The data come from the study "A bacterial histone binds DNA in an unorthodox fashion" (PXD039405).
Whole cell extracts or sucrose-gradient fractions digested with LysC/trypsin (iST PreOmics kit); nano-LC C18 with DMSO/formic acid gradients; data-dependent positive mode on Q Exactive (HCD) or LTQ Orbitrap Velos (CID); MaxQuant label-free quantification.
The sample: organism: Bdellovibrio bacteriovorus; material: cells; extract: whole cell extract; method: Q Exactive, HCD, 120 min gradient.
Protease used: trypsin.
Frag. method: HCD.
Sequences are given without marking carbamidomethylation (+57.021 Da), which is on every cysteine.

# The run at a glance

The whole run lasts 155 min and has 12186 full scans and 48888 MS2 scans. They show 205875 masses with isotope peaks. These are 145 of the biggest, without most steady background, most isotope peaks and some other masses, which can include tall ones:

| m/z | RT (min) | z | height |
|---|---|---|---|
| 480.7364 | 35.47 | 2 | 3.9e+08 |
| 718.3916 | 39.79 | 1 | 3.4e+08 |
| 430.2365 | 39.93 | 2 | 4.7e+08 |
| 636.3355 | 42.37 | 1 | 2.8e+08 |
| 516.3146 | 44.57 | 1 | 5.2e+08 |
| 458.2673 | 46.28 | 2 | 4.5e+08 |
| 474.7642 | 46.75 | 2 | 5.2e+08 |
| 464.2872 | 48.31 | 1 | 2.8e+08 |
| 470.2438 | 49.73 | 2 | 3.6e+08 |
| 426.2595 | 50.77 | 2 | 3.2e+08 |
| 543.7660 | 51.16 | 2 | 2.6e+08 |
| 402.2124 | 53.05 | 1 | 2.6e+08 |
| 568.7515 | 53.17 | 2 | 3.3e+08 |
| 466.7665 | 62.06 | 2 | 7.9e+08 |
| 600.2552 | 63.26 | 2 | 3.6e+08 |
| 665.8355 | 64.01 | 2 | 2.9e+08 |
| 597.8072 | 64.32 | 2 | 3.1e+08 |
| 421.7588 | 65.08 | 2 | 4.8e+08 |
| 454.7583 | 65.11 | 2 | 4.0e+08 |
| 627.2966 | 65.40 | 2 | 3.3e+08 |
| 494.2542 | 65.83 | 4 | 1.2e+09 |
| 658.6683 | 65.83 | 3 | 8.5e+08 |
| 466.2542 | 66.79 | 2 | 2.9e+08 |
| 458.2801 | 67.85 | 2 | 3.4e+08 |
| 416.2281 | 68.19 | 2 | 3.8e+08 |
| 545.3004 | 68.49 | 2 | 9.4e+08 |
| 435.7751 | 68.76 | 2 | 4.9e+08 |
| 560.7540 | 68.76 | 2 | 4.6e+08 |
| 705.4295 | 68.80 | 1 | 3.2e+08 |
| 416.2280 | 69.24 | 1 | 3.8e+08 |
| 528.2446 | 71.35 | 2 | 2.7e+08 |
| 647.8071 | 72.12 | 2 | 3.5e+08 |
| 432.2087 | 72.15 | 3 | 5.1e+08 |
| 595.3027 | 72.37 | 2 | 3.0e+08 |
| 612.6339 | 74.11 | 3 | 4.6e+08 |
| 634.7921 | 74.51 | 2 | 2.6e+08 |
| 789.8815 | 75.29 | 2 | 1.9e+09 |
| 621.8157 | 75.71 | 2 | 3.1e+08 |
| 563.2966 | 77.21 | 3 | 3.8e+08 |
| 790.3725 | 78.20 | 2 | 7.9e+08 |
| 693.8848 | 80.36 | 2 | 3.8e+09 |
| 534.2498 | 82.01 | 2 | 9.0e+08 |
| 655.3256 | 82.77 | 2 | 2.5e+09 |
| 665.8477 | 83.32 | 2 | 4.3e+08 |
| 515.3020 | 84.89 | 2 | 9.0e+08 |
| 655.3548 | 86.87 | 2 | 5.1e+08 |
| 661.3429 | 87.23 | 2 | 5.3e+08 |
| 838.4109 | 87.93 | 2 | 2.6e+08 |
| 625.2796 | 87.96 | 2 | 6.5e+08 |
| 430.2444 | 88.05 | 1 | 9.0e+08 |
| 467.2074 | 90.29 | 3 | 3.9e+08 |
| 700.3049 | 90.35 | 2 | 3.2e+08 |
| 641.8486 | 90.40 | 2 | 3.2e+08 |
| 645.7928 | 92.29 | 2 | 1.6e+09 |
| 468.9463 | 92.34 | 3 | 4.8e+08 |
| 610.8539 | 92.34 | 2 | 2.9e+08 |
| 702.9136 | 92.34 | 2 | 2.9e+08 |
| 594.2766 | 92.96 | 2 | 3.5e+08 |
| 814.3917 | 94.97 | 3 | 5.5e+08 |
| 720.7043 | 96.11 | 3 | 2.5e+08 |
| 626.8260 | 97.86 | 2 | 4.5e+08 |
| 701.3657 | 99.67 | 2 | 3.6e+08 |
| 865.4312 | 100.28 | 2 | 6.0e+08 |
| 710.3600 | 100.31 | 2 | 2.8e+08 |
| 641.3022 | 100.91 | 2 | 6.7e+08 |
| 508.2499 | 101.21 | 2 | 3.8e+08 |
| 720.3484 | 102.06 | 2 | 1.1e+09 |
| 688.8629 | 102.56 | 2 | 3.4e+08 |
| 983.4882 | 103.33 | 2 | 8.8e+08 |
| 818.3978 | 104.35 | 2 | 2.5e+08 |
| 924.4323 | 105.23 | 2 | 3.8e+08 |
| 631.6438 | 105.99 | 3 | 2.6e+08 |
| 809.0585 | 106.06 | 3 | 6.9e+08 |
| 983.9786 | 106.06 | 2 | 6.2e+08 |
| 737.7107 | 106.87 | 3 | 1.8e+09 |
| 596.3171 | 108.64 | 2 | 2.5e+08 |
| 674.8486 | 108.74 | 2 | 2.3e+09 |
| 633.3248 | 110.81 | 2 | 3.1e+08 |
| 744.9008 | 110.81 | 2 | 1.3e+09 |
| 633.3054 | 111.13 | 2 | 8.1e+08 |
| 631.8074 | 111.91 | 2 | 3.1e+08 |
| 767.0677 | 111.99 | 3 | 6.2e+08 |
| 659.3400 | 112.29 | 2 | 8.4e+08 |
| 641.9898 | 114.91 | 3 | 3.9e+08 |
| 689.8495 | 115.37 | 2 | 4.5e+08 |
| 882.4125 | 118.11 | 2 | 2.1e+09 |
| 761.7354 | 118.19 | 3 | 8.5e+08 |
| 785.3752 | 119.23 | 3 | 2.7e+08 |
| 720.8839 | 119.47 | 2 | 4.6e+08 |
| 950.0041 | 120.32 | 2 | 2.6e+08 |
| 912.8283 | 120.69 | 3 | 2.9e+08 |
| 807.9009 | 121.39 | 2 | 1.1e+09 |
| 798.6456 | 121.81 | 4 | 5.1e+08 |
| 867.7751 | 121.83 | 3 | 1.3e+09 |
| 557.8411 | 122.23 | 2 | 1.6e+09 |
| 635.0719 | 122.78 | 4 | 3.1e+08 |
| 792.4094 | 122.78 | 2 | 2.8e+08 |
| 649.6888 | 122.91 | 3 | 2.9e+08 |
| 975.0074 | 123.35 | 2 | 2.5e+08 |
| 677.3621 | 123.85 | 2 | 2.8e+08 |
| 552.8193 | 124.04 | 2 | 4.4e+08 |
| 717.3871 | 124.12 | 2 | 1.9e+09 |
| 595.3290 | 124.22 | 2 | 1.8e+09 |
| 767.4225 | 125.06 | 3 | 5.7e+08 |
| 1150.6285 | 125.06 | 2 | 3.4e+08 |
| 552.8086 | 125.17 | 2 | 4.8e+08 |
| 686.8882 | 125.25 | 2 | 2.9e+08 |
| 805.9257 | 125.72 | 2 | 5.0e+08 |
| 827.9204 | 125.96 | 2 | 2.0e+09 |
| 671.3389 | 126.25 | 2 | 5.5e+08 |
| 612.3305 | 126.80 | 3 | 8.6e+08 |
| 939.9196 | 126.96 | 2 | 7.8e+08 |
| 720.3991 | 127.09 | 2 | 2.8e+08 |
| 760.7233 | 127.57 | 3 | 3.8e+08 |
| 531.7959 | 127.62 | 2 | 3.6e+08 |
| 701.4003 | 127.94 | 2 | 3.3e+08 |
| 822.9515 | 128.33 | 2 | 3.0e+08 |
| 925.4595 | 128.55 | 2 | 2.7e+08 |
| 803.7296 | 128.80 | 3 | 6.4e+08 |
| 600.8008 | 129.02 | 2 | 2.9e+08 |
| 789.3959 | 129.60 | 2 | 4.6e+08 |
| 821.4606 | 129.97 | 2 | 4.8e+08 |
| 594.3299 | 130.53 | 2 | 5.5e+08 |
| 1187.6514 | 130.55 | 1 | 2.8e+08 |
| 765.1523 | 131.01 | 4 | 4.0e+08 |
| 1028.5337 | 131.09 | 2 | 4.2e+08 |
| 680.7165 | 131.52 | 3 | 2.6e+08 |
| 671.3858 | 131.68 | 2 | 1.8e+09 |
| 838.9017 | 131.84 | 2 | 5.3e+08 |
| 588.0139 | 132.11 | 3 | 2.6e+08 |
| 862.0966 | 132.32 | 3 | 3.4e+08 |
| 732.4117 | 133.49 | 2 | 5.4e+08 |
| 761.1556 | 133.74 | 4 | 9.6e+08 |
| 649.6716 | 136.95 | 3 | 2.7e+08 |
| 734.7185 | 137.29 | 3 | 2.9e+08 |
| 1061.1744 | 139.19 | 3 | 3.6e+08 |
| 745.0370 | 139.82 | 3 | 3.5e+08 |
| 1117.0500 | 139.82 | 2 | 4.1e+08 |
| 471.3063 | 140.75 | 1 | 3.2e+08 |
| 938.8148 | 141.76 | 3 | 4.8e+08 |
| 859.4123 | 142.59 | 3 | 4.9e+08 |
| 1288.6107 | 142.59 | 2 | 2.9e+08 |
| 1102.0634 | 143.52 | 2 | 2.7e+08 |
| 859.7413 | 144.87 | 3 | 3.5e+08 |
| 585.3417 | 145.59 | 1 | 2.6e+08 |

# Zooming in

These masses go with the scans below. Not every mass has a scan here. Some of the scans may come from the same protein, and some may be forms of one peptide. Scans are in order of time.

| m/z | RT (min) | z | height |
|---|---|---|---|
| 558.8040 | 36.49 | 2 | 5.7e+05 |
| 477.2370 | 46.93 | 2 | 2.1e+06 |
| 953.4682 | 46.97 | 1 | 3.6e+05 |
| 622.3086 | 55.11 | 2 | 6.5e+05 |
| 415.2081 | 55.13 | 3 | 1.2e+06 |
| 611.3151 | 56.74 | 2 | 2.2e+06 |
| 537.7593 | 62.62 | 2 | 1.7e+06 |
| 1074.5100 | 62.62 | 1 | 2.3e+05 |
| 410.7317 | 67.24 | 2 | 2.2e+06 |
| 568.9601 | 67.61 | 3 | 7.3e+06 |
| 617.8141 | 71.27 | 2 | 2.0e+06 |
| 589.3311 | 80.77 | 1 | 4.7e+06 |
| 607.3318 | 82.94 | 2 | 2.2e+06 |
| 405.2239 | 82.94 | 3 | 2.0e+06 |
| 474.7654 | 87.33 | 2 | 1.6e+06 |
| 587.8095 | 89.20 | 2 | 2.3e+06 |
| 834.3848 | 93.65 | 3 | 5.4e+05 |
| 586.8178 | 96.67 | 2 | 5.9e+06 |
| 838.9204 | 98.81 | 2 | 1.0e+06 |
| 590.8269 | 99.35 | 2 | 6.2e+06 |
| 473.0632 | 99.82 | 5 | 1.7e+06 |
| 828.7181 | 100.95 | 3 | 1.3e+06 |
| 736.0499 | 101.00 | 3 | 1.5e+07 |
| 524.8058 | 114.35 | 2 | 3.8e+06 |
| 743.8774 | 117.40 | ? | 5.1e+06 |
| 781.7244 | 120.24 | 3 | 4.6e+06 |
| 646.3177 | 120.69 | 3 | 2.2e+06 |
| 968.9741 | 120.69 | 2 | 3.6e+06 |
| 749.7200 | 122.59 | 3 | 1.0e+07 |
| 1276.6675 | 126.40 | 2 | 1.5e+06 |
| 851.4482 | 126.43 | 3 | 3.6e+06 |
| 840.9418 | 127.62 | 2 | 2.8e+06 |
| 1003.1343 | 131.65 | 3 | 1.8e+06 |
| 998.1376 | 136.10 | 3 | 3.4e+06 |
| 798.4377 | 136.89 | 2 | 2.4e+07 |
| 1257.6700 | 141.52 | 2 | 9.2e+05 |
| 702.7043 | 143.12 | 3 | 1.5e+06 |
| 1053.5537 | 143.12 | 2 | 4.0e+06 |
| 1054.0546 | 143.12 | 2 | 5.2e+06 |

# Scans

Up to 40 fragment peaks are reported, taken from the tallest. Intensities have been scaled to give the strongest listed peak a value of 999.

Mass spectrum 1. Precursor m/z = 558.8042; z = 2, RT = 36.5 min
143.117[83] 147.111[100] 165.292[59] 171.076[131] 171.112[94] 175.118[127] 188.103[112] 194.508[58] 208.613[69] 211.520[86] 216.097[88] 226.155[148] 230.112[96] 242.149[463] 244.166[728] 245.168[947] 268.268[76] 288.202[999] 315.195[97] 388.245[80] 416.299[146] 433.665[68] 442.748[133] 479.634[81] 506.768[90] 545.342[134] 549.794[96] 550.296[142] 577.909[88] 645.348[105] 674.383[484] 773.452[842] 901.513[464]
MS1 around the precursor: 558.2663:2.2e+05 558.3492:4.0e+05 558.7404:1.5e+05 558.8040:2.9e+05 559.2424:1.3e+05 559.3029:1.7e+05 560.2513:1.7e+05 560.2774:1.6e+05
Likeliest peptide: NTQVEEIRK
Assignment confidence: confident
From: Uncharacterized protein (Bd2195, Q6ML27)
Matched peaks:
m/z 147.111: y1
m/z 188.103: a2
m/z 216.097: b2
m/z 416.299: y3
m/z 442.748: y7-NH3++
m/z 545.342: y4
m/z 549.794: parent-H2O++
m/z 550.296: parent-NH3++
m/z 674.383: y5
m/z 773.452: y6
m/z 901.513: y7

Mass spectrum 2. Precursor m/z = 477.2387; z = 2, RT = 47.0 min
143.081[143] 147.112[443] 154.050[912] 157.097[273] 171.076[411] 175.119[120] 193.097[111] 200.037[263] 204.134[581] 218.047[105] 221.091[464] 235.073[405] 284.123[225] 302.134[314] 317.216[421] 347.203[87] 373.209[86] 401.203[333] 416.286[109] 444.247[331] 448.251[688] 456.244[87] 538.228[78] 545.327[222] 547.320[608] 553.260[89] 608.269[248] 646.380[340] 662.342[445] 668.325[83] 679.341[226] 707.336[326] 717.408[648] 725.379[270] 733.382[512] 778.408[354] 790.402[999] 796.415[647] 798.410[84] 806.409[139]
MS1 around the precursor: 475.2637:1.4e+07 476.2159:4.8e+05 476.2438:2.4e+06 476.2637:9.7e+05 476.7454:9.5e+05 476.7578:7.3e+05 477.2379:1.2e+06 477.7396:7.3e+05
Likeliest peptide: YGADVTATR
Assignment confidence: confident
From: TonB-dependent receptor (Bd1572, Q6MMQ4)
Matched peaks:
m/z 175.119: y1
m/z 193.097: a2
m/z 221.091: b2
m/z 347.203: y3
m/z 373.209: int(VTAT)
m/z 448.251: y4
m/z 547.320: y5
m/z 662.342: y6
m/z 733.382: y7
m/z 790.402: y8
Looks chimeric with: SM[Oxidation]ATEVIGK (2+, m/z 476.24): y1 147.112, y2 204.134, b2 235.073, y3 317.216, y4 416.286, y5 545.327, y6 646.380, y7 717.408

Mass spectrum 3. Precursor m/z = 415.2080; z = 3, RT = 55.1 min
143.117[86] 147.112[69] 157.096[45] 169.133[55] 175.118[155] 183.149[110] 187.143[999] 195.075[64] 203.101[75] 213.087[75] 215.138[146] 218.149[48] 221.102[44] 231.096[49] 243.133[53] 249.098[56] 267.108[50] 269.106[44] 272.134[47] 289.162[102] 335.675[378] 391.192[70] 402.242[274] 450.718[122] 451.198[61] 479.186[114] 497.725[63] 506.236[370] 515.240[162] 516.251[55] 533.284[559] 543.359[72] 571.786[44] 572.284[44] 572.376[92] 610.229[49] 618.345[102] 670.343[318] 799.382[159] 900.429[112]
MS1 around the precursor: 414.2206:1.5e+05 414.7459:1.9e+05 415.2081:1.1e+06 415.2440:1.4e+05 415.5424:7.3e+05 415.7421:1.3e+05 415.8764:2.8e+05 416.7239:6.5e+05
Likeliest peptide: TLETEHMLNR
Assignment confidence: confident
From: Phosphoglycerate dehydrogenase (serA, Q6MN05)
Matched peaks:
m/z 175.118: y1
m/z 187.143: a2
m/z 203.101: int(ET-CO)
m/z 213.087: int(ET-H2O)
m/z 215.138: b2
m/z 231.096: int(ET)
m/z 243.133: int(LE)
m/z 249.098: int(EH-H2O)
m/z 267.108: int(EH)
m/z 269.106: int(HM)
m/z 272.134: y2-NH3
m/z 289.162: y2
m/z 335.675: y5++
m/z 391.192: y6-H2O++
m/z 402.242: y3
m/z 450.718: y7++
m/z 506.236: y8-H2O++
m/z 515.240: y8++
m/z 516.251: y4-NH3
m/z 533.284: y4
m/z 571.786: y9++
m/z 572.284: y9++ M+1
m/z 670.343: y5
m/z 799.382: y6
m/z 900.429: y7

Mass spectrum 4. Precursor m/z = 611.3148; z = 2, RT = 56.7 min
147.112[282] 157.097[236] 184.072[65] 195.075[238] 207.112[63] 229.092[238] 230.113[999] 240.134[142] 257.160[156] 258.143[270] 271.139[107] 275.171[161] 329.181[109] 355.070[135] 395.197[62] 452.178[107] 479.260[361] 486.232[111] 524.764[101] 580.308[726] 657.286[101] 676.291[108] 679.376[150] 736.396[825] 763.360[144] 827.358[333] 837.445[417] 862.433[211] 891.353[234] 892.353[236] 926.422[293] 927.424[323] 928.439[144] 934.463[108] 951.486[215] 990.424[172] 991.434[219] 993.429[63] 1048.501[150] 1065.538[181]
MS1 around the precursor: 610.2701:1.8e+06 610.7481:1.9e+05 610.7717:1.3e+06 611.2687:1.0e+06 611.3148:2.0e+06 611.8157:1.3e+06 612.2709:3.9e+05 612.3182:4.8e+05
Likeliest peptide: GVNNTGVTGFQK
Assignment confidence: confident
From: TonB-dependent receptor (Bd1572, Q6MMQ4)
Matched peaks:
m/z 147.112: y1
m/z 157.097: b2
m/z 229.092: int(NN)
m/z 257.160: y2-H2O
m/z 258.143: y2-NH3
m/z 271.139: b3
m/z 275.171: y2
m/z 479.260: y4
m/z 486.232: b5
m/z 580.308: y5
m/z 679.376: y6
m/z 736.396: y7
m/z 837.445: y8
m/z 934.463: y9-NH3
m/z 951.486: y9
m/z 1048.501: y10-NH3
m/z 1065.538: y10
Looks chimeric with: TQVSM[Oxidation]FDM[Oxidation]TK (2+, m/z 610.27): b2 230.113, b3 329.181, y3 395.197, y5 657.286, y7 891.353, y8 990.424

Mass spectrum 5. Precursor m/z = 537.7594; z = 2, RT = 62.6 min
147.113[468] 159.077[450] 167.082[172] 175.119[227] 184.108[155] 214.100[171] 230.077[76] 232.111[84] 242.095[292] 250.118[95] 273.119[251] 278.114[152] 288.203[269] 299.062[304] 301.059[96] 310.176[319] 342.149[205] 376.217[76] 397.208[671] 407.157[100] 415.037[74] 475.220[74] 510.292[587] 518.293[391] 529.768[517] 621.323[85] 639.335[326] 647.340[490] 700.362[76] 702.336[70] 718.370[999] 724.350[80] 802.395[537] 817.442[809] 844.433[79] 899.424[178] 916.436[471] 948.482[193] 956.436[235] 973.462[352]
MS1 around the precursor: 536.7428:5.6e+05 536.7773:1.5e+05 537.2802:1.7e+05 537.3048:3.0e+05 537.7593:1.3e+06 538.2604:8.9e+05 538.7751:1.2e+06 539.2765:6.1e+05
Likeliest peptide: TGNYELSYK
Assignment confidence: confident
From: TonB-dependent receptor (Bd1572, Q6MMQ4)
Matched peaks:
m/z 147.113: y1
m/z 159.077: b2
m/z 250.118: int(NY-CO)
m/z 273.119: b3
m/z 278.114: int(NY)
m/z 310.176: y2
m/z 397.208: y3
m/z 407.157: int(NYE)
m/z 510.292: y4
m/z 621.323: y5-H2O
m/z 639.335: y5
m/z 802.395: y6
m/z 916.436: y7
m/z 956.436: y8-NH3
m/z 973.462: y8

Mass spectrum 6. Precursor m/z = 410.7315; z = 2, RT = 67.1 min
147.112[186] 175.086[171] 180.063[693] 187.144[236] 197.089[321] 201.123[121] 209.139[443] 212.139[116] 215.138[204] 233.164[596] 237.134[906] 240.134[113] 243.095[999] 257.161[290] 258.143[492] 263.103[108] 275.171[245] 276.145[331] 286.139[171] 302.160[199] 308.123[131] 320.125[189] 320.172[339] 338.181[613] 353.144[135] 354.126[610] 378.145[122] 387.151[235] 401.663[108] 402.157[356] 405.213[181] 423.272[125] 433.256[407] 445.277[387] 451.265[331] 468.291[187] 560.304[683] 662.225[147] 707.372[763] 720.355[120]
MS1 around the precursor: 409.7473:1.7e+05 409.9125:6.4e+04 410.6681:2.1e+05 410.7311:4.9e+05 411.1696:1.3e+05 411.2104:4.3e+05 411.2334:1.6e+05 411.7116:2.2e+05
Likeliest peptide: LFGLENK
Assignment confidence: likely
Not ruled out: FLGLENK, unlikely
The evidence is split between these peptides.
From: Penicillin-binding protein (LMANV2_160021, A0AAQ1NV87, Leptospira interrogans), if the peptide is right
Matched peaks for the leading candidate:
m/z 147.112: y1
m/z 233.164: a2
m/z 560.304: b5
m/z 707.372: y6

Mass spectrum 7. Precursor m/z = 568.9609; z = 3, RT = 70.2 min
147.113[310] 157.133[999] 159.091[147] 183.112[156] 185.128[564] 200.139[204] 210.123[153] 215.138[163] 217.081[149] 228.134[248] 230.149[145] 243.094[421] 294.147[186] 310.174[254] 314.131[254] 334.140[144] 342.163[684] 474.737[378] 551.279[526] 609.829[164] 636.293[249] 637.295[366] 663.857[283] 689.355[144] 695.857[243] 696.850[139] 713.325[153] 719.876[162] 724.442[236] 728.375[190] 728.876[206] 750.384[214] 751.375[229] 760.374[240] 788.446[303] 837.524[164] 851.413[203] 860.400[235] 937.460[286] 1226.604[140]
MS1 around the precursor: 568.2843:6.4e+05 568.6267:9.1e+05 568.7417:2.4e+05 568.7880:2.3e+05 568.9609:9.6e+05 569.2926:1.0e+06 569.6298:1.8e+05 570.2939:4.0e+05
Likeliest peptide: not identified

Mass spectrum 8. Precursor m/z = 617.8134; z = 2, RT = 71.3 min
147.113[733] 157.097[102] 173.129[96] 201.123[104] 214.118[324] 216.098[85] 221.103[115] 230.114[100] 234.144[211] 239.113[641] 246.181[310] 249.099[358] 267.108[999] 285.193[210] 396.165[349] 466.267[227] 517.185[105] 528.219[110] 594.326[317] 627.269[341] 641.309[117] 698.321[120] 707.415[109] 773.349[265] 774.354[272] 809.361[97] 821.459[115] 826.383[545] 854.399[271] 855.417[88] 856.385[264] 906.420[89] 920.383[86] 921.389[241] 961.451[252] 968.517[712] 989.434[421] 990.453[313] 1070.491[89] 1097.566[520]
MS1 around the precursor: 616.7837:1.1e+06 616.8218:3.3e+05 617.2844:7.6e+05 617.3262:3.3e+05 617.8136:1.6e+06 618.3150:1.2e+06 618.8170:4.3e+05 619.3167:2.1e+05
Likeliest peptide: HEFNLGAGYVK
Assignment confidence: confident
From: TonB-dependent receptor (Bd1572, Q6MMQ4)
Matched peaks:
m/z 147.113: y1
m/z 239.113: a2
m/z 246.181: y2
m/z 249.099: b2-H2O
m/z 267.108: b2
m/z 396.165: b3-H2O
m/z 466.267: y4
m/z 528.219: b4
m/z 594.326: y6
m/z 641.309: b5
m/z 698.321: b6
m/z 707.415: y7
m/z 809.361: b8-NH3
m/z 821.459: y8
m/z 826.383: b8
m/z 961.451: a9
m/z 968.517: y9
m/z 989.434: b9
m/z 1070.491: b10-H2O
m/z 1097.566: y10

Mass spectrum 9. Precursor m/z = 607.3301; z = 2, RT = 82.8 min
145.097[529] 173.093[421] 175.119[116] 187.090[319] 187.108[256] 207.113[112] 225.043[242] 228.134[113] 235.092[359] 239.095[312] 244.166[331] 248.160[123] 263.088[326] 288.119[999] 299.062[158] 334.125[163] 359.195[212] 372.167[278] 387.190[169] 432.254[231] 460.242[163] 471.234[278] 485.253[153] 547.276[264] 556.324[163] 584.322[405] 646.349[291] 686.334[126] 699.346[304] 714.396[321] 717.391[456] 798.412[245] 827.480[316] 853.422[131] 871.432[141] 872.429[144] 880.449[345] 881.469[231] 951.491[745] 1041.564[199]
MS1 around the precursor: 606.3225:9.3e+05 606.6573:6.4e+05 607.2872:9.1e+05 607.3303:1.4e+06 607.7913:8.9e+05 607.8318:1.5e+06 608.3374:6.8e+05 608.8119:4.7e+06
Likeliest peptide: TADVISFHVPK
Assignment confidence: confident
From: Phosphoglycerate dehydrogenase (serA, Q6MN05)
Matched peaks:
m/z 145.097: a2
m/z 173.093: b2
m/z 244.166: y2
m/z 288.119: b3
m/z 359.195: a4
m/z 372.167: int(SFH)
m/z 387.190: b4
m/z 471.234: int(SFHV)
m/z 485.253: int(ISFH)
m/z 714.396: y6
m/z 827.480: y7
m/z 853.422: b8-H2O
m/z 871.432: b8
m/z 872.429: b8 M+1

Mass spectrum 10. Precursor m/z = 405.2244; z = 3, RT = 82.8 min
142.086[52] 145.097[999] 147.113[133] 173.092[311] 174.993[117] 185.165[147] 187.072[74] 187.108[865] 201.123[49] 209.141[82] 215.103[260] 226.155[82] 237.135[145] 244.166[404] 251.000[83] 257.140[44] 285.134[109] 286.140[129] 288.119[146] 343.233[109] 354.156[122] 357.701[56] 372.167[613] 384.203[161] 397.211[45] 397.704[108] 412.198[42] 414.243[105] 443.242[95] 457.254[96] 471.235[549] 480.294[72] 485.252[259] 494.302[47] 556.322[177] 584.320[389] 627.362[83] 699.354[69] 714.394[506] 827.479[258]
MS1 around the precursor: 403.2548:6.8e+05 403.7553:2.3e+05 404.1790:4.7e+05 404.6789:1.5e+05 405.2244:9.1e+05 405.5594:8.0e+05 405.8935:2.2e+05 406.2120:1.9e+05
The same neutral mass as scan 9, at another charge and at about the same time. Shared peaks include scan 9's b2, b3, y2, y6 and y7.
Likeliest peptide: TADVISFHVPK
Assignment confidence: confident
From: Phosphoglycerate dehydrogenase (serA, Q6MN05)
Matched peaks:
m/z 145.097: a2
m/z 147.113: y1
m/z 173.092: b2
m/z 226.155: y2-H2O
m/z 244.166: y2
m/z 286.140: int(ADV)
m/z 288.119: b3
m/z 343.233: y3
m/z 354.156: int(SFH-H2O)
m/z 357.701: y6++
m/z 372.167: int(SFH)
m/z 384.203: int(FHV)
m/z 414.243: y7++
m/z 471.235: int(SFHV)
m/z 480.294: y4
m/z 485.252: int(ISFH)
m/z 627.362: y5
m/z 714.394: y6
m/z 827.479: y7

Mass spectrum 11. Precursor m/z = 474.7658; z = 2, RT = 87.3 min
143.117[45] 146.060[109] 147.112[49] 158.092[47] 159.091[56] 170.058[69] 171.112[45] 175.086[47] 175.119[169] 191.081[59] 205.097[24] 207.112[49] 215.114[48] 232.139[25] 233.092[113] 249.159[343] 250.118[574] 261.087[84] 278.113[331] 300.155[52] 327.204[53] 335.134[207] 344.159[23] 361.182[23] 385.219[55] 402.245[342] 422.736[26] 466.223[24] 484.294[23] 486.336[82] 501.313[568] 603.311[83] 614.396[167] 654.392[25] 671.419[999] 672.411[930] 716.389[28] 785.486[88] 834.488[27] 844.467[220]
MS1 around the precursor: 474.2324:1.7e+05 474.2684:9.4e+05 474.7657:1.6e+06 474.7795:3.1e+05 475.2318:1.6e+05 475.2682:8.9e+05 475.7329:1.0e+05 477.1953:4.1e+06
Likeliest peptide: NYGIVGLGR
Assignment confidence: confident
From: Phosphoglycerate dehydrogenase (serA, Q6MN05)
Matched peaks:
m/z 143.117: int(GI-CO)
m/z 158.092: y1-NH3
m/z 171.112: int(GI)
m/z 175.119: y1
m/z 215.114: y2-NH3
m/z 232.139: y2
m/z 250.118: a2
m/z 261.087: b2-NH3
m/z 278.113: b2
m/z 327.204: int(GIVG)
m/z 335.134: b3
m/z 385.219: y4-NH3
m/z 402.245: y4
m/z 501.313: y5
m/z 614.396: y6
m/z 654.392: y7-NH3
m/z 671.419: y7
m/z 834.488: y8

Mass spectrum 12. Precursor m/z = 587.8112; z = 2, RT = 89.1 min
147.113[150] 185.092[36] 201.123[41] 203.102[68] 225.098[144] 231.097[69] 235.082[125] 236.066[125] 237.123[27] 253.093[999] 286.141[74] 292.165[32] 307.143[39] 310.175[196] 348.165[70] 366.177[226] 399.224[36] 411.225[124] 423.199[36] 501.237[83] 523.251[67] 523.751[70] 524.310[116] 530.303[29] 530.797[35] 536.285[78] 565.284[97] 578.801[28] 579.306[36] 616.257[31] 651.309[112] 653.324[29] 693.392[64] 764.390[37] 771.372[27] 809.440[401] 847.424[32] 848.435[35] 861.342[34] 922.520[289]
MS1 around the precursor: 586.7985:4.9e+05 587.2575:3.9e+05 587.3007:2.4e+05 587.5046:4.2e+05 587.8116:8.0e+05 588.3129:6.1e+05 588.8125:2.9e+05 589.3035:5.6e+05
Likeliest peptide: DHLGLDLTYK
Assignment confidence: confident
From: TonB-dependent receptor (Bd1572, Q6MMQ4)
Matched peaks:
m/z 147.113: y1
m/z 225.098: a2
m/z 235.082: b2-H2O
m/z 253.093: b2
m/z 286.141: int(GLD)
m/z 292.165: y2-H2O
m/z 310.175: y2
m/z 348.165: b3-H2O
m/z 366.177: b3
m/z 399.224: int(LGLD)
m/z 411.225: y3
m/z 423.199: b4
m/z 524.310: y4
m/z 530.303: y9++
m/z 536.285: b5
m/z 578.801: parent-H2O++
m/z 579.306: parent-NH3++
m/z 651.309: b6
m/z 764.390: b7
m/z 809.440: y7
m/z 847.424: b8-H2O
m/z 848.435: b8-H2O M+1
m/z 922.520: y8

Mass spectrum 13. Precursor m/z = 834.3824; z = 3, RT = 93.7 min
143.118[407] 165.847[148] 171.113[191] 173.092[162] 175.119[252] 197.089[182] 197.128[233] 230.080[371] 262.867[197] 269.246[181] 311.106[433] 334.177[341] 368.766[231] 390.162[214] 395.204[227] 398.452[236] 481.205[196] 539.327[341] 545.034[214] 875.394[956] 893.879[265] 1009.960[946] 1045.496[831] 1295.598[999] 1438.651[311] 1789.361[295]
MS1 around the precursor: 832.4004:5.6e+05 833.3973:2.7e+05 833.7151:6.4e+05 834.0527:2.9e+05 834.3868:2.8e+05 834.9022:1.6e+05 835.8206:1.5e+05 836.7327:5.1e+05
Likeliest peptide: VAYM[Oxidation]LTQDQHSYGISYTEGYR via the M+3 peak
Assignment confidence: unlikely
Not ruled out: VAYM[Oxidation]LTQ[Deamidated]DQHSYGISYTEGYR via the M+2 peak, unlikely; VAYM[Oxidation]LTQDQ[Deamidated]HSYGISYTEGYR via the M+2 peak, unlikely
Either deamidation, or the instrument picked a heavier isotope.
From: TonB-dependent receptor (Bd1572, Q6MMQ4)
Matched peaks for the leading candidate:
m/z 143.118: a2
m/z 171.113: b2
m/z 175.119: y1
m/z 311.106: int(YM[Oxidation])
m/z 334.177: b3
m/z 395.204: y3
m/z 481.205: b4
m/z 875.394: y7
m/z 893.879: y15-NH3++
m/z 1045.496: y9
m/z 1295.598: y11

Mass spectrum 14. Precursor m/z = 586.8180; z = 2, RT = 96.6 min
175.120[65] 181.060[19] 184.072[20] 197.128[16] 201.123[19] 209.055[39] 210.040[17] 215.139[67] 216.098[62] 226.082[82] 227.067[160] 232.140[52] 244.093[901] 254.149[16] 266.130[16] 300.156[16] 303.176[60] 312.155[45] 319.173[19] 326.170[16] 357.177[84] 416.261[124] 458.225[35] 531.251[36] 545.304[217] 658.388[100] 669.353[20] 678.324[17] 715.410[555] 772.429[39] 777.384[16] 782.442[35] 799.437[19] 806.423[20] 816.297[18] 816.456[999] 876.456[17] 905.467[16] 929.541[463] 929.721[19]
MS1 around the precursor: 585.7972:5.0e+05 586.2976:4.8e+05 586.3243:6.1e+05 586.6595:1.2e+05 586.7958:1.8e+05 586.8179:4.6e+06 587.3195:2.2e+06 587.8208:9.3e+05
Likeliest peptide: DQITGIELAGR
Assignment confidence: confident
From: Phosphoglycerate dehydrogenase (serA, Q6MN05)
Matched peaks:
m/z 175.120: y1
m/z 197.128: int(IT-H2O)
m/z 215.139: int(IT)
m/z 216.098: a2
m/z 226.082: b2-H2O
m/z 227.067: b2-NH3
m/z 232.140: y2
m/z 244.093: b2
m/z 300.156: int(GIE)
m/z 303.176: y3
m/z 357.177: b3
m/z 416.261: y4
m/z 458.225: b4
m/z 545.304: y5
m/z 658.388: y6
m/z 715.410: y7
m/z 799.437: y8-NH3
m/z 816.456: y8
m/z 929.541: y9

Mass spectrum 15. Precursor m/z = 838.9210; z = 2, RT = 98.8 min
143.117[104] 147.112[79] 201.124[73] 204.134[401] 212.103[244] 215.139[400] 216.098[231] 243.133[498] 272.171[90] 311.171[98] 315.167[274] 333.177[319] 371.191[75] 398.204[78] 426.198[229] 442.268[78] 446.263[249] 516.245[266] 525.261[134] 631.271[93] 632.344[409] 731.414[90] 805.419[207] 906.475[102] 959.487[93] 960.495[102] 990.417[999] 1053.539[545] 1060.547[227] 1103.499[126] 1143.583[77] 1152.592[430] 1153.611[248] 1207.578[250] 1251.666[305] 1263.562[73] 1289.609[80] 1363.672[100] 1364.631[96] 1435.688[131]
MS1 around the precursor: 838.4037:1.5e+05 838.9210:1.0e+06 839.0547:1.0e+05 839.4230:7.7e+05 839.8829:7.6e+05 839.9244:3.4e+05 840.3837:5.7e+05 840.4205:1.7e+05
Likeliest peptide: IEAGVM[Oxidation]TNNVWLEGK
Assignment confidence: confident
From: TonB-dependent receptor (Bd1572, Q6MMQ4)
Matched peaks:
m/z 147.112: y1
m/z 204.134: y2
m/z 215.139: a2
m/z 243.133: b2
m/z 315.167: y3-H2O
m/z 333.177: y3
m/z 371.191: b4
m/z 446.263: y4
m/z 632.344: y5
m/z 731.414: y6
m/z 959.487: y8
m/z 960.495: y8 M+1
m/z 1060.547: y9
m/z 1143.583: y10-CH4SO
m/z 1207.578: y10
m/z 1289.609: y11-NH3
m/z 1363.672: y12
Looks chimeric with: SQSSSVIPFDDDEPR (2+, m/z 839.88): b2 216.098, y2 272.171, y4 516.245, y5 631.271, y8 990.417, y9 1103.499

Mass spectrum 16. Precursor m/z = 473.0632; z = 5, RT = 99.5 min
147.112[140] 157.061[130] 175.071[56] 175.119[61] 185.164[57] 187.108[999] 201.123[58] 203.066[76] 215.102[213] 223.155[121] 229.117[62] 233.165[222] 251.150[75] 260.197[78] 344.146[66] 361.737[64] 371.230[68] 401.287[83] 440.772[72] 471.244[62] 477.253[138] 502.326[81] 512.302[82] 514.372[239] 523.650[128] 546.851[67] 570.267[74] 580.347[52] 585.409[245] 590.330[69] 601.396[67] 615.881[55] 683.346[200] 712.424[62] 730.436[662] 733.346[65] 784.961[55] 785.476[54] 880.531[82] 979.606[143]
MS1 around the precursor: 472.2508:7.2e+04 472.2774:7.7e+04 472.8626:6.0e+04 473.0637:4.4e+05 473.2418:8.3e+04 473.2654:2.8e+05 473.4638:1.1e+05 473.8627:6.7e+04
Likeliest peptide: SDNPQHLPLEHLVSAHALIIR via the M+1 peak
Assignment confidence: confident
From: Phosphoglycerate dehydrogenase (serA, Q6MN05)
Matched peaks:
m/z 175.071: a2
m/z 175.119: y1
m/z 203.066: b2
m/z 361.737: y6++
m/z 371.230: int(LVSA)
m/z 401.287: y3
m/z 440.772: y8++
m/z 514.372: y4
m/z 523.650: y14+++
m/z 546.851: y10++
m/z 585.409: y5
m/z 590.330: int(PLEHL)
m/z 784.961: y14++
m/z 880.531: y8
m/z 979.606: y9

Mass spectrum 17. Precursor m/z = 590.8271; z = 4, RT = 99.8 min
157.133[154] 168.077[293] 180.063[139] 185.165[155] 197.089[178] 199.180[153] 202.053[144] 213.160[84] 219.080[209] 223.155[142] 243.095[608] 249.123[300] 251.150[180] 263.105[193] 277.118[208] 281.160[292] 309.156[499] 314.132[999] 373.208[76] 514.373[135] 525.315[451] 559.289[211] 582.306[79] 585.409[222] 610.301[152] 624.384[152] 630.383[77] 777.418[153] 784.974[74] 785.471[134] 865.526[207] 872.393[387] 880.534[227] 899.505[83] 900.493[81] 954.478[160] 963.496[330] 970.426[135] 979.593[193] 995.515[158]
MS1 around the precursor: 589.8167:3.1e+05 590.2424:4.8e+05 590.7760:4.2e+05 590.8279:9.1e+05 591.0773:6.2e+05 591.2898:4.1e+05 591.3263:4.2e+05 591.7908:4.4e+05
Likeliest peptide: SDNPQHLPLEHLVSAHALIIR
Assignment confidence: probable
From: Phosphoglycerate dehydrogenase (serA, Q6MN05)
Matched peaks:
m/z 514.373: y4
m/z 585.409: y5
m/z 784.974: y14++
m/z 785.471: y14++ M+1
m/z 872.393: b8-NH3
m/z 880.534: y8
m/z 979.593: y9

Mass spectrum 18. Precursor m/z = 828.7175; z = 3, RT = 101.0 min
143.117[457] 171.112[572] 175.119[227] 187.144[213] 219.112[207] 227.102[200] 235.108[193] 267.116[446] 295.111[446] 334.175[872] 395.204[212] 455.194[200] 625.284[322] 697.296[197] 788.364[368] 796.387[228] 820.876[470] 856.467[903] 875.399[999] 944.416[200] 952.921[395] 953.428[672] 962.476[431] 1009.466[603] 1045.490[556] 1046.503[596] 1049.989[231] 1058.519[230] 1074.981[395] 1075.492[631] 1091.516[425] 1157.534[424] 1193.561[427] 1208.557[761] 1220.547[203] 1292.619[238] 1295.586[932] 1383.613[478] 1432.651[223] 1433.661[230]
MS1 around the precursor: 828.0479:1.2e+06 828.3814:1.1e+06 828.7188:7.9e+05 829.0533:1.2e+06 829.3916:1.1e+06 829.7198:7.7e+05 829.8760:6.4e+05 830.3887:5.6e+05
Likeliest peptide: VAYMLTQDQHSYGISYTEGYR via the M+2 peak
Assignment confidence: confident
From: TonB-dependent receptor (Bd1572, Q6MMQ4)
Matched peaks:
m/z 143.117: a2
m/z 171.112: b2
m/z 175.119: y1
m/z 235.108: int(AY)
m/z 267.116: int(YM-CO)
m/z 295.111: int(YM)
m/z 334.175: b3
m/z 395.204: y3
m/z 625.284: y5
m/z 788.364: y6
m/z 875.399: y7
m/z 944.416: y16-NH3++
m/z 952.921: y16++
m/z 953.428: y16++ M+1
m/z 1009.466: y17++
m/z 1045.490: y9
m/z 1074.981: y18++
m/z 1075.492: y18++ M+1
m/z 1208.557: y10
m/z 1295.586: y11
m/z 1432.651: y12
m/z 1433.661: y12 M+1

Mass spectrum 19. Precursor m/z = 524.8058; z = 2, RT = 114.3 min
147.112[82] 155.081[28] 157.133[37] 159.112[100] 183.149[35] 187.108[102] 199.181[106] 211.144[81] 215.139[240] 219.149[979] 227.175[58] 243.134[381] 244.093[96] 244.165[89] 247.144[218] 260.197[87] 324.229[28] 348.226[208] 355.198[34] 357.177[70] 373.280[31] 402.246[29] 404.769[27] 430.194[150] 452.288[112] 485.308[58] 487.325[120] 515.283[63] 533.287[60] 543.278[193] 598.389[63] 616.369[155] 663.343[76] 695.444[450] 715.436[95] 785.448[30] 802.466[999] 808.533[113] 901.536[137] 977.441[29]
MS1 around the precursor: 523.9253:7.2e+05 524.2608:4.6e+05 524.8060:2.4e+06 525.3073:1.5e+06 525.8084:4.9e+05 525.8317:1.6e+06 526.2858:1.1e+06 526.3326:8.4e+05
Likeliest peptide: FVSVENLLK
Assignment confidence: confident
From: TonB-dependent receptor (Bd1572, Q6MMQ4)
Matched peaks:
m/z 147.112: y1
m/z 159.112: int(VS-CO)
m/z 187.108: int(VS)
m/z 199.181: int(LL-CO)
m/z 219.149: a2
m/z 227.175: int(LL)
m/z 244.093: int(EN)
m/z 244.165: y4++
m/z 247.144: b2
m/z 260.197: y2
m/z 357.177: int(ENL)
m/z 373.280: y3
m/z 430.194: int(SVEN)
m/z 487.325: y4
m/z 616.369: y5
m/z 715.436: y6
m/z 785.448: y7-NH3
m/z 802.466: y7
m/z 901.536: y8

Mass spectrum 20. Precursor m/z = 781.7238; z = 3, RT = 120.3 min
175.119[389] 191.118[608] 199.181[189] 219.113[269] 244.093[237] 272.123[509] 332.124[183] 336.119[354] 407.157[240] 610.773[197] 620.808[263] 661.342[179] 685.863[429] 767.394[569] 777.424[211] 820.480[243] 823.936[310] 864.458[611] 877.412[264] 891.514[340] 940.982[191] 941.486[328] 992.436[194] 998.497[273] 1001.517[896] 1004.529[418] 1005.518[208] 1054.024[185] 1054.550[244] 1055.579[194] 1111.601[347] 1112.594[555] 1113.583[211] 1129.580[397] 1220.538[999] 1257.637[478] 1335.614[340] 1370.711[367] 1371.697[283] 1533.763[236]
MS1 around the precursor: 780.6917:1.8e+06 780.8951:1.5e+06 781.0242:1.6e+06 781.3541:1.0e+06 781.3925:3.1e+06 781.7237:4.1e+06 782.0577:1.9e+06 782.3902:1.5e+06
Likeliest peptide: FAQDSFLYLQQHSQFEVVR via the M+1 peak
Assignment confidence: confident
From: Phosphoglycerate dehydrogenase (serA, Q6MN05)
Matched peaks:
m/z 175.119: y1
m/z 191.118: a2
m/z 219.113: b2
m/z 244.093: int(QD)
m/z 620.808: y10-NH3++
m/z 685.863: y11++
m/z 767.394: y12++
m/z 777.424: y6
m/z 823.936: y13++
m/z 864.458: y7
m/z 940.982: y15++
m/z 941.486: y15++ M+1
m/z 998.497: y16++
m/z 1001.517: y8
m/z 1054.024: y17-NH3++
m/z 1129.580: y9
m/z 1257.637: y10
m/z 1370.711: y11

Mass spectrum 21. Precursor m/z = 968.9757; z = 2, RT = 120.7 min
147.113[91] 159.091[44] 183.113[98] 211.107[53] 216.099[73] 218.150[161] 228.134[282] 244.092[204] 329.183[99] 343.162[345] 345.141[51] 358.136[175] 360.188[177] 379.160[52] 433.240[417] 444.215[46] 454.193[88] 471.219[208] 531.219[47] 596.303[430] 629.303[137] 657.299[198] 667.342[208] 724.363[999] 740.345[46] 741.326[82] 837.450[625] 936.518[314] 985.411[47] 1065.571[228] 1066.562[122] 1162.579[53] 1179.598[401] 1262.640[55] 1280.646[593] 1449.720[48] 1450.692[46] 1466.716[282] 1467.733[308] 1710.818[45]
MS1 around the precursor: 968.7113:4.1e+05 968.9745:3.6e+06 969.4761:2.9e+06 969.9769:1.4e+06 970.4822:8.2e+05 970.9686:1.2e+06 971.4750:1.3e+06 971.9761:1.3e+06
Likeliest peptide: LNDQWTNEVIGAYSQAK
Assignment confidence: confident
From: TonB-dependent receptor (Bd1572, Q6MMQ4)
Matched peaks:
m/z 147.113: y1
m/z 159.091: imm. W
m/z 211.107: b2-NH3
m/z 216.099: int(TN)
m/z 218.150: y2
m/z 228.134: b2
m/z 244.092: int(DQ)
m/z 329.183: y3-NH3
m/z 343.162: b3
m/z 345.141: int(TNE)
m/z 358.136: int(NDQ)
m/z 379.160: int(YSQ)
m/z 433.240: y4
m/z 454.193: b4-NH3
m/z 471.219: b4
m/z 531.219: int(DQWT)
m/z 596.303: y5
m/z 629.303: a5
m/z 657.299: b5
m/z 667.342: y6
m/z 724.363: y7
m/z 740.345: b6-H2O
m/z 741.326: b6-NH3
m/z 837.450: y8
m/z 936.518: y9
m/z 1162.579: y11-NH3
m/z 1179.598: y11
m/z 1262.640: y12-H2O
m/z 1280.646: y12
m/z 1466.716: y13

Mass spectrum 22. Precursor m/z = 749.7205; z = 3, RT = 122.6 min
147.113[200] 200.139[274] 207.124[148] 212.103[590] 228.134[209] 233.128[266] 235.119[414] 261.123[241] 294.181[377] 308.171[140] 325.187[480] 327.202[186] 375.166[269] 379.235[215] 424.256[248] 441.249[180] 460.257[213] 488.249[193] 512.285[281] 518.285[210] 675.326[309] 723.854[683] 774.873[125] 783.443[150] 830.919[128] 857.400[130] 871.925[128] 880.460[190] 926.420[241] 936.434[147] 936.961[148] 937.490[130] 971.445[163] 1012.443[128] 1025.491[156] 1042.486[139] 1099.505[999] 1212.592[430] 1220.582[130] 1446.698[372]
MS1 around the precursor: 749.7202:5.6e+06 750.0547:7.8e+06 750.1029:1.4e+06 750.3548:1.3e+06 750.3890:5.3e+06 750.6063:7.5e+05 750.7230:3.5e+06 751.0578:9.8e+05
Likeliest peptide: YPNLVLTPHIGANTEDAFFK
Assignment confidence: confident
From: Phosphoglycerate dehydrogenase (serA, Q6MN05)
Matched peaks:
m/z 147.113: y1
m/z 200.139: int(NL-CO)
m/z 207.124: int(PH-CO)
m/z 212.103: int(PN)
m/z 228.134: int(NL)
m/z 233.128: a2
m/z 235.119: int(PH)
m/z 261.123: b2
m/z 294.181: y2
m/z 308.171: int(HIG)
m/z 325.187: int(PNL)
m/z 327.202: int(NLV)
m/z 375.166: b3
m/z 424.256: int(PNLV)
m/z 441.249: y3
m/z 460.257: a4
m/z 488.249: b4
m/z 512.285: y4
m/z 518.285: b9++
m/z 675.326: y12++
m/z 723.854: y13++
m/z 783.443: b7-H2O
m/z 830.919: y15++
m/z 857.400: y7
m/z 880.460: y16++
m/z 971.445: y8
m/z 1042.486: y9
m/z 1099.505: y10
m/z 1212.592: y11
m/z 1446.698: y13

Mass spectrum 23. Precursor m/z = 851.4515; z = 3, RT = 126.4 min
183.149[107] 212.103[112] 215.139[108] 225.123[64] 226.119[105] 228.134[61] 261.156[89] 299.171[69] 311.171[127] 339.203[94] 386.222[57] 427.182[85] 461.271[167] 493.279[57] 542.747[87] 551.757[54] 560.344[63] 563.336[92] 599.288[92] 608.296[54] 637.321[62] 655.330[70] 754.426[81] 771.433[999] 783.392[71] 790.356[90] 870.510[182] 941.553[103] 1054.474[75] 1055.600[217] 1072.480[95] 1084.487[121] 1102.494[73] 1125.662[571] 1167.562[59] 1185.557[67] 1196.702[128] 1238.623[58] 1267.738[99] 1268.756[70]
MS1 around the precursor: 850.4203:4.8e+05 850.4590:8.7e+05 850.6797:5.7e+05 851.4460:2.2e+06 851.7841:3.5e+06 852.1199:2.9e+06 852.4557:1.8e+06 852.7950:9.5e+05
Likeliest peptide: ELDSPIQSDSIQALNAVPNVSINK
Assignment confidence: probable
From: TonB-dependent receptor (Bd1572, Q6MMQ4)
Matched peaks:
m/z 212.103: int(PN)
m/z 215.139: a2
m/z 225.123: b2-H2O
m/z 228.134: int(LN)
m/z 261.156: y2
m/z 299.171: int(ALN)
m/z 311.171: int(VPN)
m/z 339.203: int(PIQ)
m/z 386.222: y7++
m/z 427.182: b4-H2O
m/z 461.271: y4
m/z 560.344: y5
m/z 637.321: b6-H2O
m/z 655.330: b6
m/z 771.433: y7
m/z 783.392: b7
m/z 870.510: y8
m/z 941.553: y9
m/z 1054.474: b10-H2O
m/z 1055.600: y10
m/z 1072.480: b10
m/z 1167.562: b11-H2O
m/z 1185.557: b11

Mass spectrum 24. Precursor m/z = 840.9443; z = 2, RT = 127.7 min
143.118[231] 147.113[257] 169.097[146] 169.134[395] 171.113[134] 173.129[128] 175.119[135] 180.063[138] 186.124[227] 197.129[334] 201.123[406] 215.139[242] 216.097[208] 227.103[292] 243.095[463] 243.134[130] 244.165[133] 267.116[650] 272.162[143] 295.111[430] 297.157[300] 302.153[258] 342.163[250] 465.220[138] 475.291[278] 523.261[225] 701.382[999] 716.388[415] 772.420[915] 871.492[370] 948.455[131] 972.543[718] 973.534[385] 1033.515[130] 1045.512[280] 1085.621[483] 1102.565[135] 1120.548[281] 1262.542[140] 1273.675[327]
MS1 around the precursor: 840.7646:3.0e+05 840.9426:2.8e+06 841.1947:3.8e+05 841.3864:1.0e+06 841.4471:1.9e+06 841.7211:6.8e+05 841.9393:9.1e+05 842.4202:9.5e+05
Likeliest peptide: MYLGMLTVAPELQSK
Assignment confidence: probable
From: N-acetyltransferase domain-containing protein (Bd3585, Q6MHG1)
Matched peaks:
m/z 143.118: int(LG-CO)
m/z 147.113: y1
m/z 169.097: int(AP)
m/z 171.113: int(LG)
m/z 173.129: int(TV-CO)
m/z 197.129: int(LT-H2O)
m/z 201.123: int(TV)
m/z 215.139: int(LT)
m/z 216.097: int(QS)
m/z 227.103: int(PE)
m/z 243.134: int(EL)
m/z 267.116: a2
m/z 272.162: int(TVA)
m/z 295.111: b2
m/z 302.153: int(LGM)
m/z 465.220: b4
m/z 475.291: y4
m/z 701.382: y6
m/z 772.420: y7
m/z 871.492: y8
m/z 972.543: y9
m/z 1085.621: y10
m/z 1273.675: y12

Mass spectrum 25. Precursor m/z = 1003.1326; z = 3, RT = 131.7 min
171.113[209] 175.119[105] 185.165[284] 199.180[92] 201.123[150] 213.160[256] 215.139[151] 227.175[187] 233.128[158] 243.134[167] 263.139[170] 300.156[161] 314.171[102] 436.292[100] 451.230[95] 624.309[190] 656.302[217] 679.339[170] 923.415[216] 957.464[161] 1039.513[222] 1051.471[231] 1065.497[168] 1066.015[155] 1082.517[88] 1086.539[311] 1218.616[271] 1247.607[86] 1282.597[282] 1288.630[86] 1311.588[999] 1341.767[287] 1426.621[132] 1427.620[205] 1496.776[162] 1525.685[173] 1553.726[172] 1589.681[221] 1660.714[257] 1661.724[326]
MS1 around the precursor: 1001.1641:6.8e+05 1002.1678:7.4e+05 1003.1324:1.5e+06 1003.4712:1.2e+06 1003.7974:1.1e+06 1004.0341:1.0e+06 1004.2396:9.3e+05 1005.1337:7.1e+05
Likeliest peptide: VAELAQAFGM[Oxidation]NVVAYDPYQEDEVFER via the M+1 peak
Assignment confidence: probable
From: Phosphoglycerate dehydrogenase (serA, Q6MN05)
Matched peaks:
m/z 171.113: b2
m/z 175.119: y1
m/z 300.156: b3
m/z 314.171: int(AEL)
m/z 451.230: y3
m/z 656.302: y10++
m/z 679.339: y5
m/z 923.415: y7
m/z 1051.471: y8
m/z 1247.607: b12
m/z 1311.588: y10
m/z 1426.621: y11
m/z 1427.620: y11 M+1
m/z 1589.681: y12
m/z 1660.714: y13
m/z 1661.724: y13 M+1

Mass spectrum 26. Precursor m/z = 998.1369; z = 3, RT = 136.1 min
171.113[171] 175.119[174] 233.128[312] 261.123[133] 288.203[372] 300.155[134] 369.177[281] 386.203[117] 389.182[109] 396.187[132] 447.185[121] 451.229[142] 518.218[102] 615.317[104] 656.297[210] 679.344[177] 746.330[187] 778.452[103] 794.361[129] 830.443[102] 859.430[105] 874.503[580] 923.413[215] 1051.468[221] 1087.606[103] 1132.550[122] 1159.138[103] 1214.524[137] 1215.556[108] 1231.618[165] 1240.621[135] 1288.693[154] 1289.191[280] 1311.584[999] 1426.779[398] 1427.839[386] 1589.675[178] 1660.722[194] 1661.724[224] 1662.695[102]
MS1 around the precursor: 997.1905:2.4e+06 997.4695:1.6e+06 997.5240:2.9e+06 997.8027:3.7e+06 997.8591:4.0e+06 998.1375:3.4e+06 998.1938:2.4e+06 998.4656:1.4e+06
Likeliest peptide: VAELAQAFGMNVVAYDPYQEDEVFER via the M+2 peak
Assignment confidence: confident
From: Phosphoglycerate dehydrogenase (serA, Q6MN05)
Matched peaks:
m/z 171.113: b2
m/z 175.119: y1
m/z 233.128: int(PY-CO)
m/z 261.123: int(PY)
m/z 300.155: b3
m/z 389.182: int(PYQ)
m/z 447.185: int(AYDP)
m/z 451.229: y3
m/z 656.297: y10++
m/z 679.344: y5
m/z 794.361: y6
m/z 830.443: b8
m/z 923.413: y7
m/z 1051.468: y8
m/z 1132.550: b11
m/z 1214.524: y9
m/z 1231.618: b12
m/z 1311.584: y10
m/z 1589.675: y12
m/z 1660.722: y13
m/z 1661.724: y13 M+1

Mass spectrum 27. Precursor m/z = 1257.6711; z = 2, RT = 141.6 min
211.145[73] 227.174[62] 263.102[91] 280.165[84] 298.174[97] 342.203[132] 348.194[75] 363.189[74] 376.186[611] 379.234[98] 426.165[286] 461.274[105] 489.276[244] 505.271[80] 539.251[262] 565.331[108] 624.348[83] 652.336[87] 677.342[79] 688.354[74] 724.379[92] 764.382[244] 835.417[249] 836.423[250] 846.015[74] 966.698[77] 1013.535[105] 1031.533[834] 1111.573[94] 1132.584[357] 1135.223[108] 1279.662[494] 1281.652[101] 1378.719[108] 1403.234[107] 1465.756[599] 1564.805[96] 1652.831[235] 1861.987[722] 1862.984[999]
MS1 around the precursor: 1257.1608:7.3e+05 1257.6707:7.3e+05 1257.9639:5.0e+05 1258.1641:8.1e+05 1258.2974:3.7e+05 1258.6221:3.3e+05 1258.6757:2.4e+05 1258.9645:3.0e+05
Likeliest peptide: FDILYPLSVSVFTPVASSQVTDK via the M+1 peak
Assignment confidence: probable
From: TonB-dependent receptor (Bd1572, Q6MMQ4)
Matched peaks:
m/z 211.145: int(PL)
m/z 227.174: int(IL)
m/z 263.102: b2
m/z 280.165: int(PLS-H2O)
m/z 298.174: int(PLS)
m/z 342.203: int(DIL)
m/z 348.194: a3
m/z 363.189: y3
m/z 376.186: b3
m/z 461.274: a4
m/z 489.276: b4
m/z 652.336: b5
m/z 677.342: y6
m/z 724.379: y14-H2O++
m/z 764.382: y7
m/z 835.417: y8
m/z 836.423: y8 M+1
m/z 1013.535: y10-H2O
m/z 1031.533: y10
m/z 1132.584: y11
m/z 1279.662: y12
m/z 1378.719: y13
m/z 1465.756: y14
m/z 1564.805: y15
m/z 1861.987: y18
m/z 1862.984: y18 M+1

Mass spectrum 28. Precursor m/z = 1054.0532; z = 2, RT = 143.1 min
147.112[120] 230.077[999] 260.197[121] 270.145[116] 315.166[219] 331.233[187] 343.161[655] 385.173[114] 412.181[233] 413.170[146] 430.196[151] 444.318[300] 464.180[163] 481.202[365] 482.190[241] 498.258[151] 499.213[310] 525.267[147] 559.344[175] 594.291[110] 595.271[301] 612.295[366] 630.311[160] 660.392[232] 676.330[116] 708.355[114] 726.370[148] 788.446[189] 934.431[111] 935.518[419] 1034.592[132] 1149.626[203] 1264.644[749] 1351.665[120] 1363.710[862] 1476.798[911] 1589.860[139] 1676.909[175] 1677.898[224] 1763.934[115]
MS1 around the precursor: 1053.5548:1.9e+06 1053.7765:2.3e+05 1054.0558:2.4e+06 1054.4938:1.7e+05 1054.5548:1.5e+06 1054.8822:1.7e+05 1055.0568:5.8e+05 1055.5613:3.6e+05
Likeliest peptide: DNLSSILVDDVFQTDLAIK via the M+1 peak
Assignment confidence: confident
From: TonB-dependent receptor (Bd1572, Q6MMQ4)
Matched peaks:
m/z 147.112: y1
m/z 230.077: b2
m/z 260.197: y2
m/z 315.166: a3
m/z 331.233: y3
m/z 343.161: b3
m/z 412.181: b4-H2O
m/z 413.170: b4-NH3
m/z 430.196: b4
m/z 444.318: y4
m/z 499.213: b5-H2O
m/z 559.344: y5
m/z 612.295: b6-H2O
m/z 630.311: b6
m/z 660.392: y6
m/z 726.370: b7-NH3
m/z 788.446: y7
m/z 935.518: y8
m/z 1034.592: y9
m/z 1149.626: y10
m/z 1264.644: y11
m/z 1363.710: y12
m/z 1476.798: y13
m/z 1589.860: y14
m/z 1676.909: y15
m/z 1677.898: y15 M+1
m/z 1763.934: y16

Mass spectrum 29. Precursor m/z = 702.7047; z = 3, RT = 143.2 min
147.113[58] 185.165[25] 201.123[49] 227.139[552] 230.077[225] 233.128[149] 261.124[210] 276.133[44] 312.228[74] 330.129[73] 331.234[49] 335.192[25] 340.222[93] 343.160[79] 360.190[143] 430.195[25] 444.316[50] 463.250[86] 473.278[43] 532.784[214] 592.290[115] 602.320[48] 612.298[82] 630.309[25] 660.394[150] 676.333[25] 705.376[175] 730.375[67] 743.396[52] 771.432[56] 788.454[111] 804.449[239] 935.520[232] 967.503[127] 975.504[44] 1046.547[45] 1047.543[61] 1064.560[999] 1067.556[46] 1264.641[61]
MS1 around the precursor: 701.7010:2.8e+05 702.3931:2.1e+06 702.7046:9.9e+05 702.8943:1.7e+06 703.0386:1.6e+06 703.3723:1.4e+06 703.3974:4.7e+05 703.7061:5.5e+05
Likeliest peptide: DNLSSILVDDVFQTDLAIK
Assignment confidence: confident
From: TonB-dependent receptor (Bd1572, Q6MMQ4)
Matched peaks:
m/z 147.113: y1
m/z 230.077: b2
m/z 330.129: int(VDD)
m/z 331.234: y3
m/z 343.160: b3
m/z 430.195: b4
m/z 444.316: y4
m/z 612.298: b6-H2O
m/z 630.309: b6
m/z 660.394: y6
m/z 743.396: b7
m/z 771.432: y7-NH3
m/z 788.454: y7
m/z 935.520: y8
m/z 1264.641: y11

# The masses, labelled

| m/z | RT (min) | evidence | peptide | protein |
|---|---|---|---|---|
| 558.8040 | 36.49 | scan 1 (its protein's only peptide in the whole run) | NTQVEEIRK | Uncharacterized protein (Q6ML27) (rests on one peptide) |
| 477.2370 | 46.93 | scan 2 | YGADVTATR | TonB-dependent receptor (Q6MMQ4) |
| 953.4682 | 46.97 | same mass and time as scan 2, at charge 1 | YGADVTATR | TonB-dependent receptor (Q6MMQ4) |
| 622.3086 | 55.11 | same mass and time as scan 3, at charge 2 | TLETEHMLNR | serA |
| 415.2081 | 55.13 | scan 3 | TLETEHMLNR | serA |
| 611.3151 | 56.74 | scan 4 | GVNNTGVTGFQK | TonB-dependent receptor (Q6MMQ4) |
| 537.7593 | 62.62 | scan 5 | TGNYELSYK | TonB-dependent receptor (Q6MMQ4) |
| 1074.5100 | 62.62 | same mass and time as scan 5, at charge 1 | TGNYELSYK | TonB-dependent receptor (Q6MMQ4) |
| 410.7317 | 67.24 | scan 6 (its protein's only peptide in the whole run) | LFGLENK (uncertain) | Penicillin-binding protein (A0AAQ1NV87), if the peptide is right (rests on one peptide) |
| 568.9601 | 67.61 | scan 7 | unknown | - |
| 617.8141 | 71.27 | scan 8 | HEFNLGAGYVK | TonB-dependent receptor (Q6MMQ4) |
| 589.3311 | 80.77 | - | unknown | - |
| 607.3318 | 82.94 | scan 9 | TADVISFHVPK | serA |
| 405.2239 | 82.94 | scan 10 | TADVISFHVPK | serA |
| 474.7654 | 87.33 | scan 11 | NYGIVGLGR | serA |
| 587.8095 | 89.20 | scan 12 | DHLGLDLTYK | TonB-dependent receptor (Q6MMQ4) |
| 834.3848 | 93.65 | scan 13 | VAYM[Oxidation]LTQDQHSYGISYTEGYR via the M+3 peak (uncertain) | TonB-dependent receptor (Q6MMQ4) |
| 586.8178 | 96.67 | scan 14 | DQITGIELAGR | serA |
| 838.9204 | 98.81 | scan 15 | IEAGVM[Oxidation]TNNVWLEGK | TonB-dependent receptor (Q6MMQ4) |
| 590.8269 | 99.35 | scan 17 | SDNPQHLPLEHLVSAHALIIR | serA |
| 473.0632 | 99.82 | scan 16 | SDNPQHLPLEHLVSAHALIIR via the M+1 peak | serA |
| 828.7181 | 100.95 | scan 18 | VAYMLTQDQHSYGISYTEGYR via the M+2 peak | TonB-dependent receptor (Q6MMQ4) |
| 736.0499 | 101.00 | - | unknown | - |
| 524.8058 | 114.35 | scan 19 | FVSVENLLK | TonB-dependent receptor (Q6MMQ4) |
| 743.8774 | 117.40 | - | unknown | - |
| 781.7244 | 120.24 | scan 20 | FAQDSFLYLQQHSQFEVVR via the M+1 peak | serA |
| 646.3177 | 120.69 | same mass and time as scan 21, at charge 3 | LNDQWTNEVIGAYSQAK | TonB-dependent receptor (Q6MMQ4) |
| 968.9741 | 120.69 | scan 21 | LNDQWTNEVIGAYSQAK | TonB-dependent receptor (Q6MMQ4) |
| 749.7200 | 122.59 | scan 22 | YPNLVLTPHIGANTEDAFFK | serA |
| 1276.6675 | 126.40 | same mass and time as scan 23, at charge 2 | ELDSPIQSDSIQALNAVPNVSINK | TonB-dependent receptor (Q6MMQ4) |
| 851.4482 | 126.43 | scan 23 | ELDSPIQSDSIQALNAVPNVSINK | TonB-dependent receptor (Q6MMQ4) |
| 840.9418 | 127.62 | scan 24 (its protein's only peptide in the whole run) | MYLGMLTVAPELQSK | N-acetyltransferase domain-containing protein (Q6MHG1) (rests on one peptide) |
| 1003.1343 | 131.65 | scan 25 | VAELAQAFGM[Oxidation]NVVAYDPYQEDEVFER via the M+1 peak | serA |
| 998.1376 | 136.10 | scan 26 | VAELAQAFGMNVVAYDPYQEDEVFER via the M+2 peak | serA |
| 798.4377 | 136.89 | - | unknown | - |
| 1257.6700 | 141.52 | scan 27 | FDILYPLSVSVFTPVASSQVTDK via the M+1 peak | TonB-dependent receptor (Q6MMQ4) |
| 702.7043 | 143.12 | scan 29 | DNLSSILVDDVFQTDLAIK | TonB-dependent receptor (Q6MMQ4) |
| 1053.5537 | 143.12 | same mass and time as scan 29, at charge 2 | DNLSSILVDDVFQTDLAIK | TonB-dependent receptor (Q6MMQ4) |
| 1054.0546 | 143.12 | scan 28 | DNLSSILVDDVFQTDLAIK via the M+1 peak | TonB-dependent receptor (Q6MMQ4) |

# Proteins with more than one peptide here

- Scans 2, 4, 5, 8, 12, 13, 15, 18, 19, 21, 23, 27, 28 and 29: 12 peptides of TonB-dependent receptor (Bd1572, Q6MMQ4). These scans cover residues 61-84, 93-123, 180-194, 226-235, 291-307, 333-341, 366-388, 422-430, 466-486, 507-515 and 573-583 of its 709 residues.
- Scans 3, 9, 10, 11, 14, 16, 17, 20, 22, 25 and 26: 8 peptides of Phosphoglycerate dehydrogenase (serA, Q6MN05). These scans cover residues 11-50, 132-151, 156-181, 195-215 and 272-291 of its 328 residues.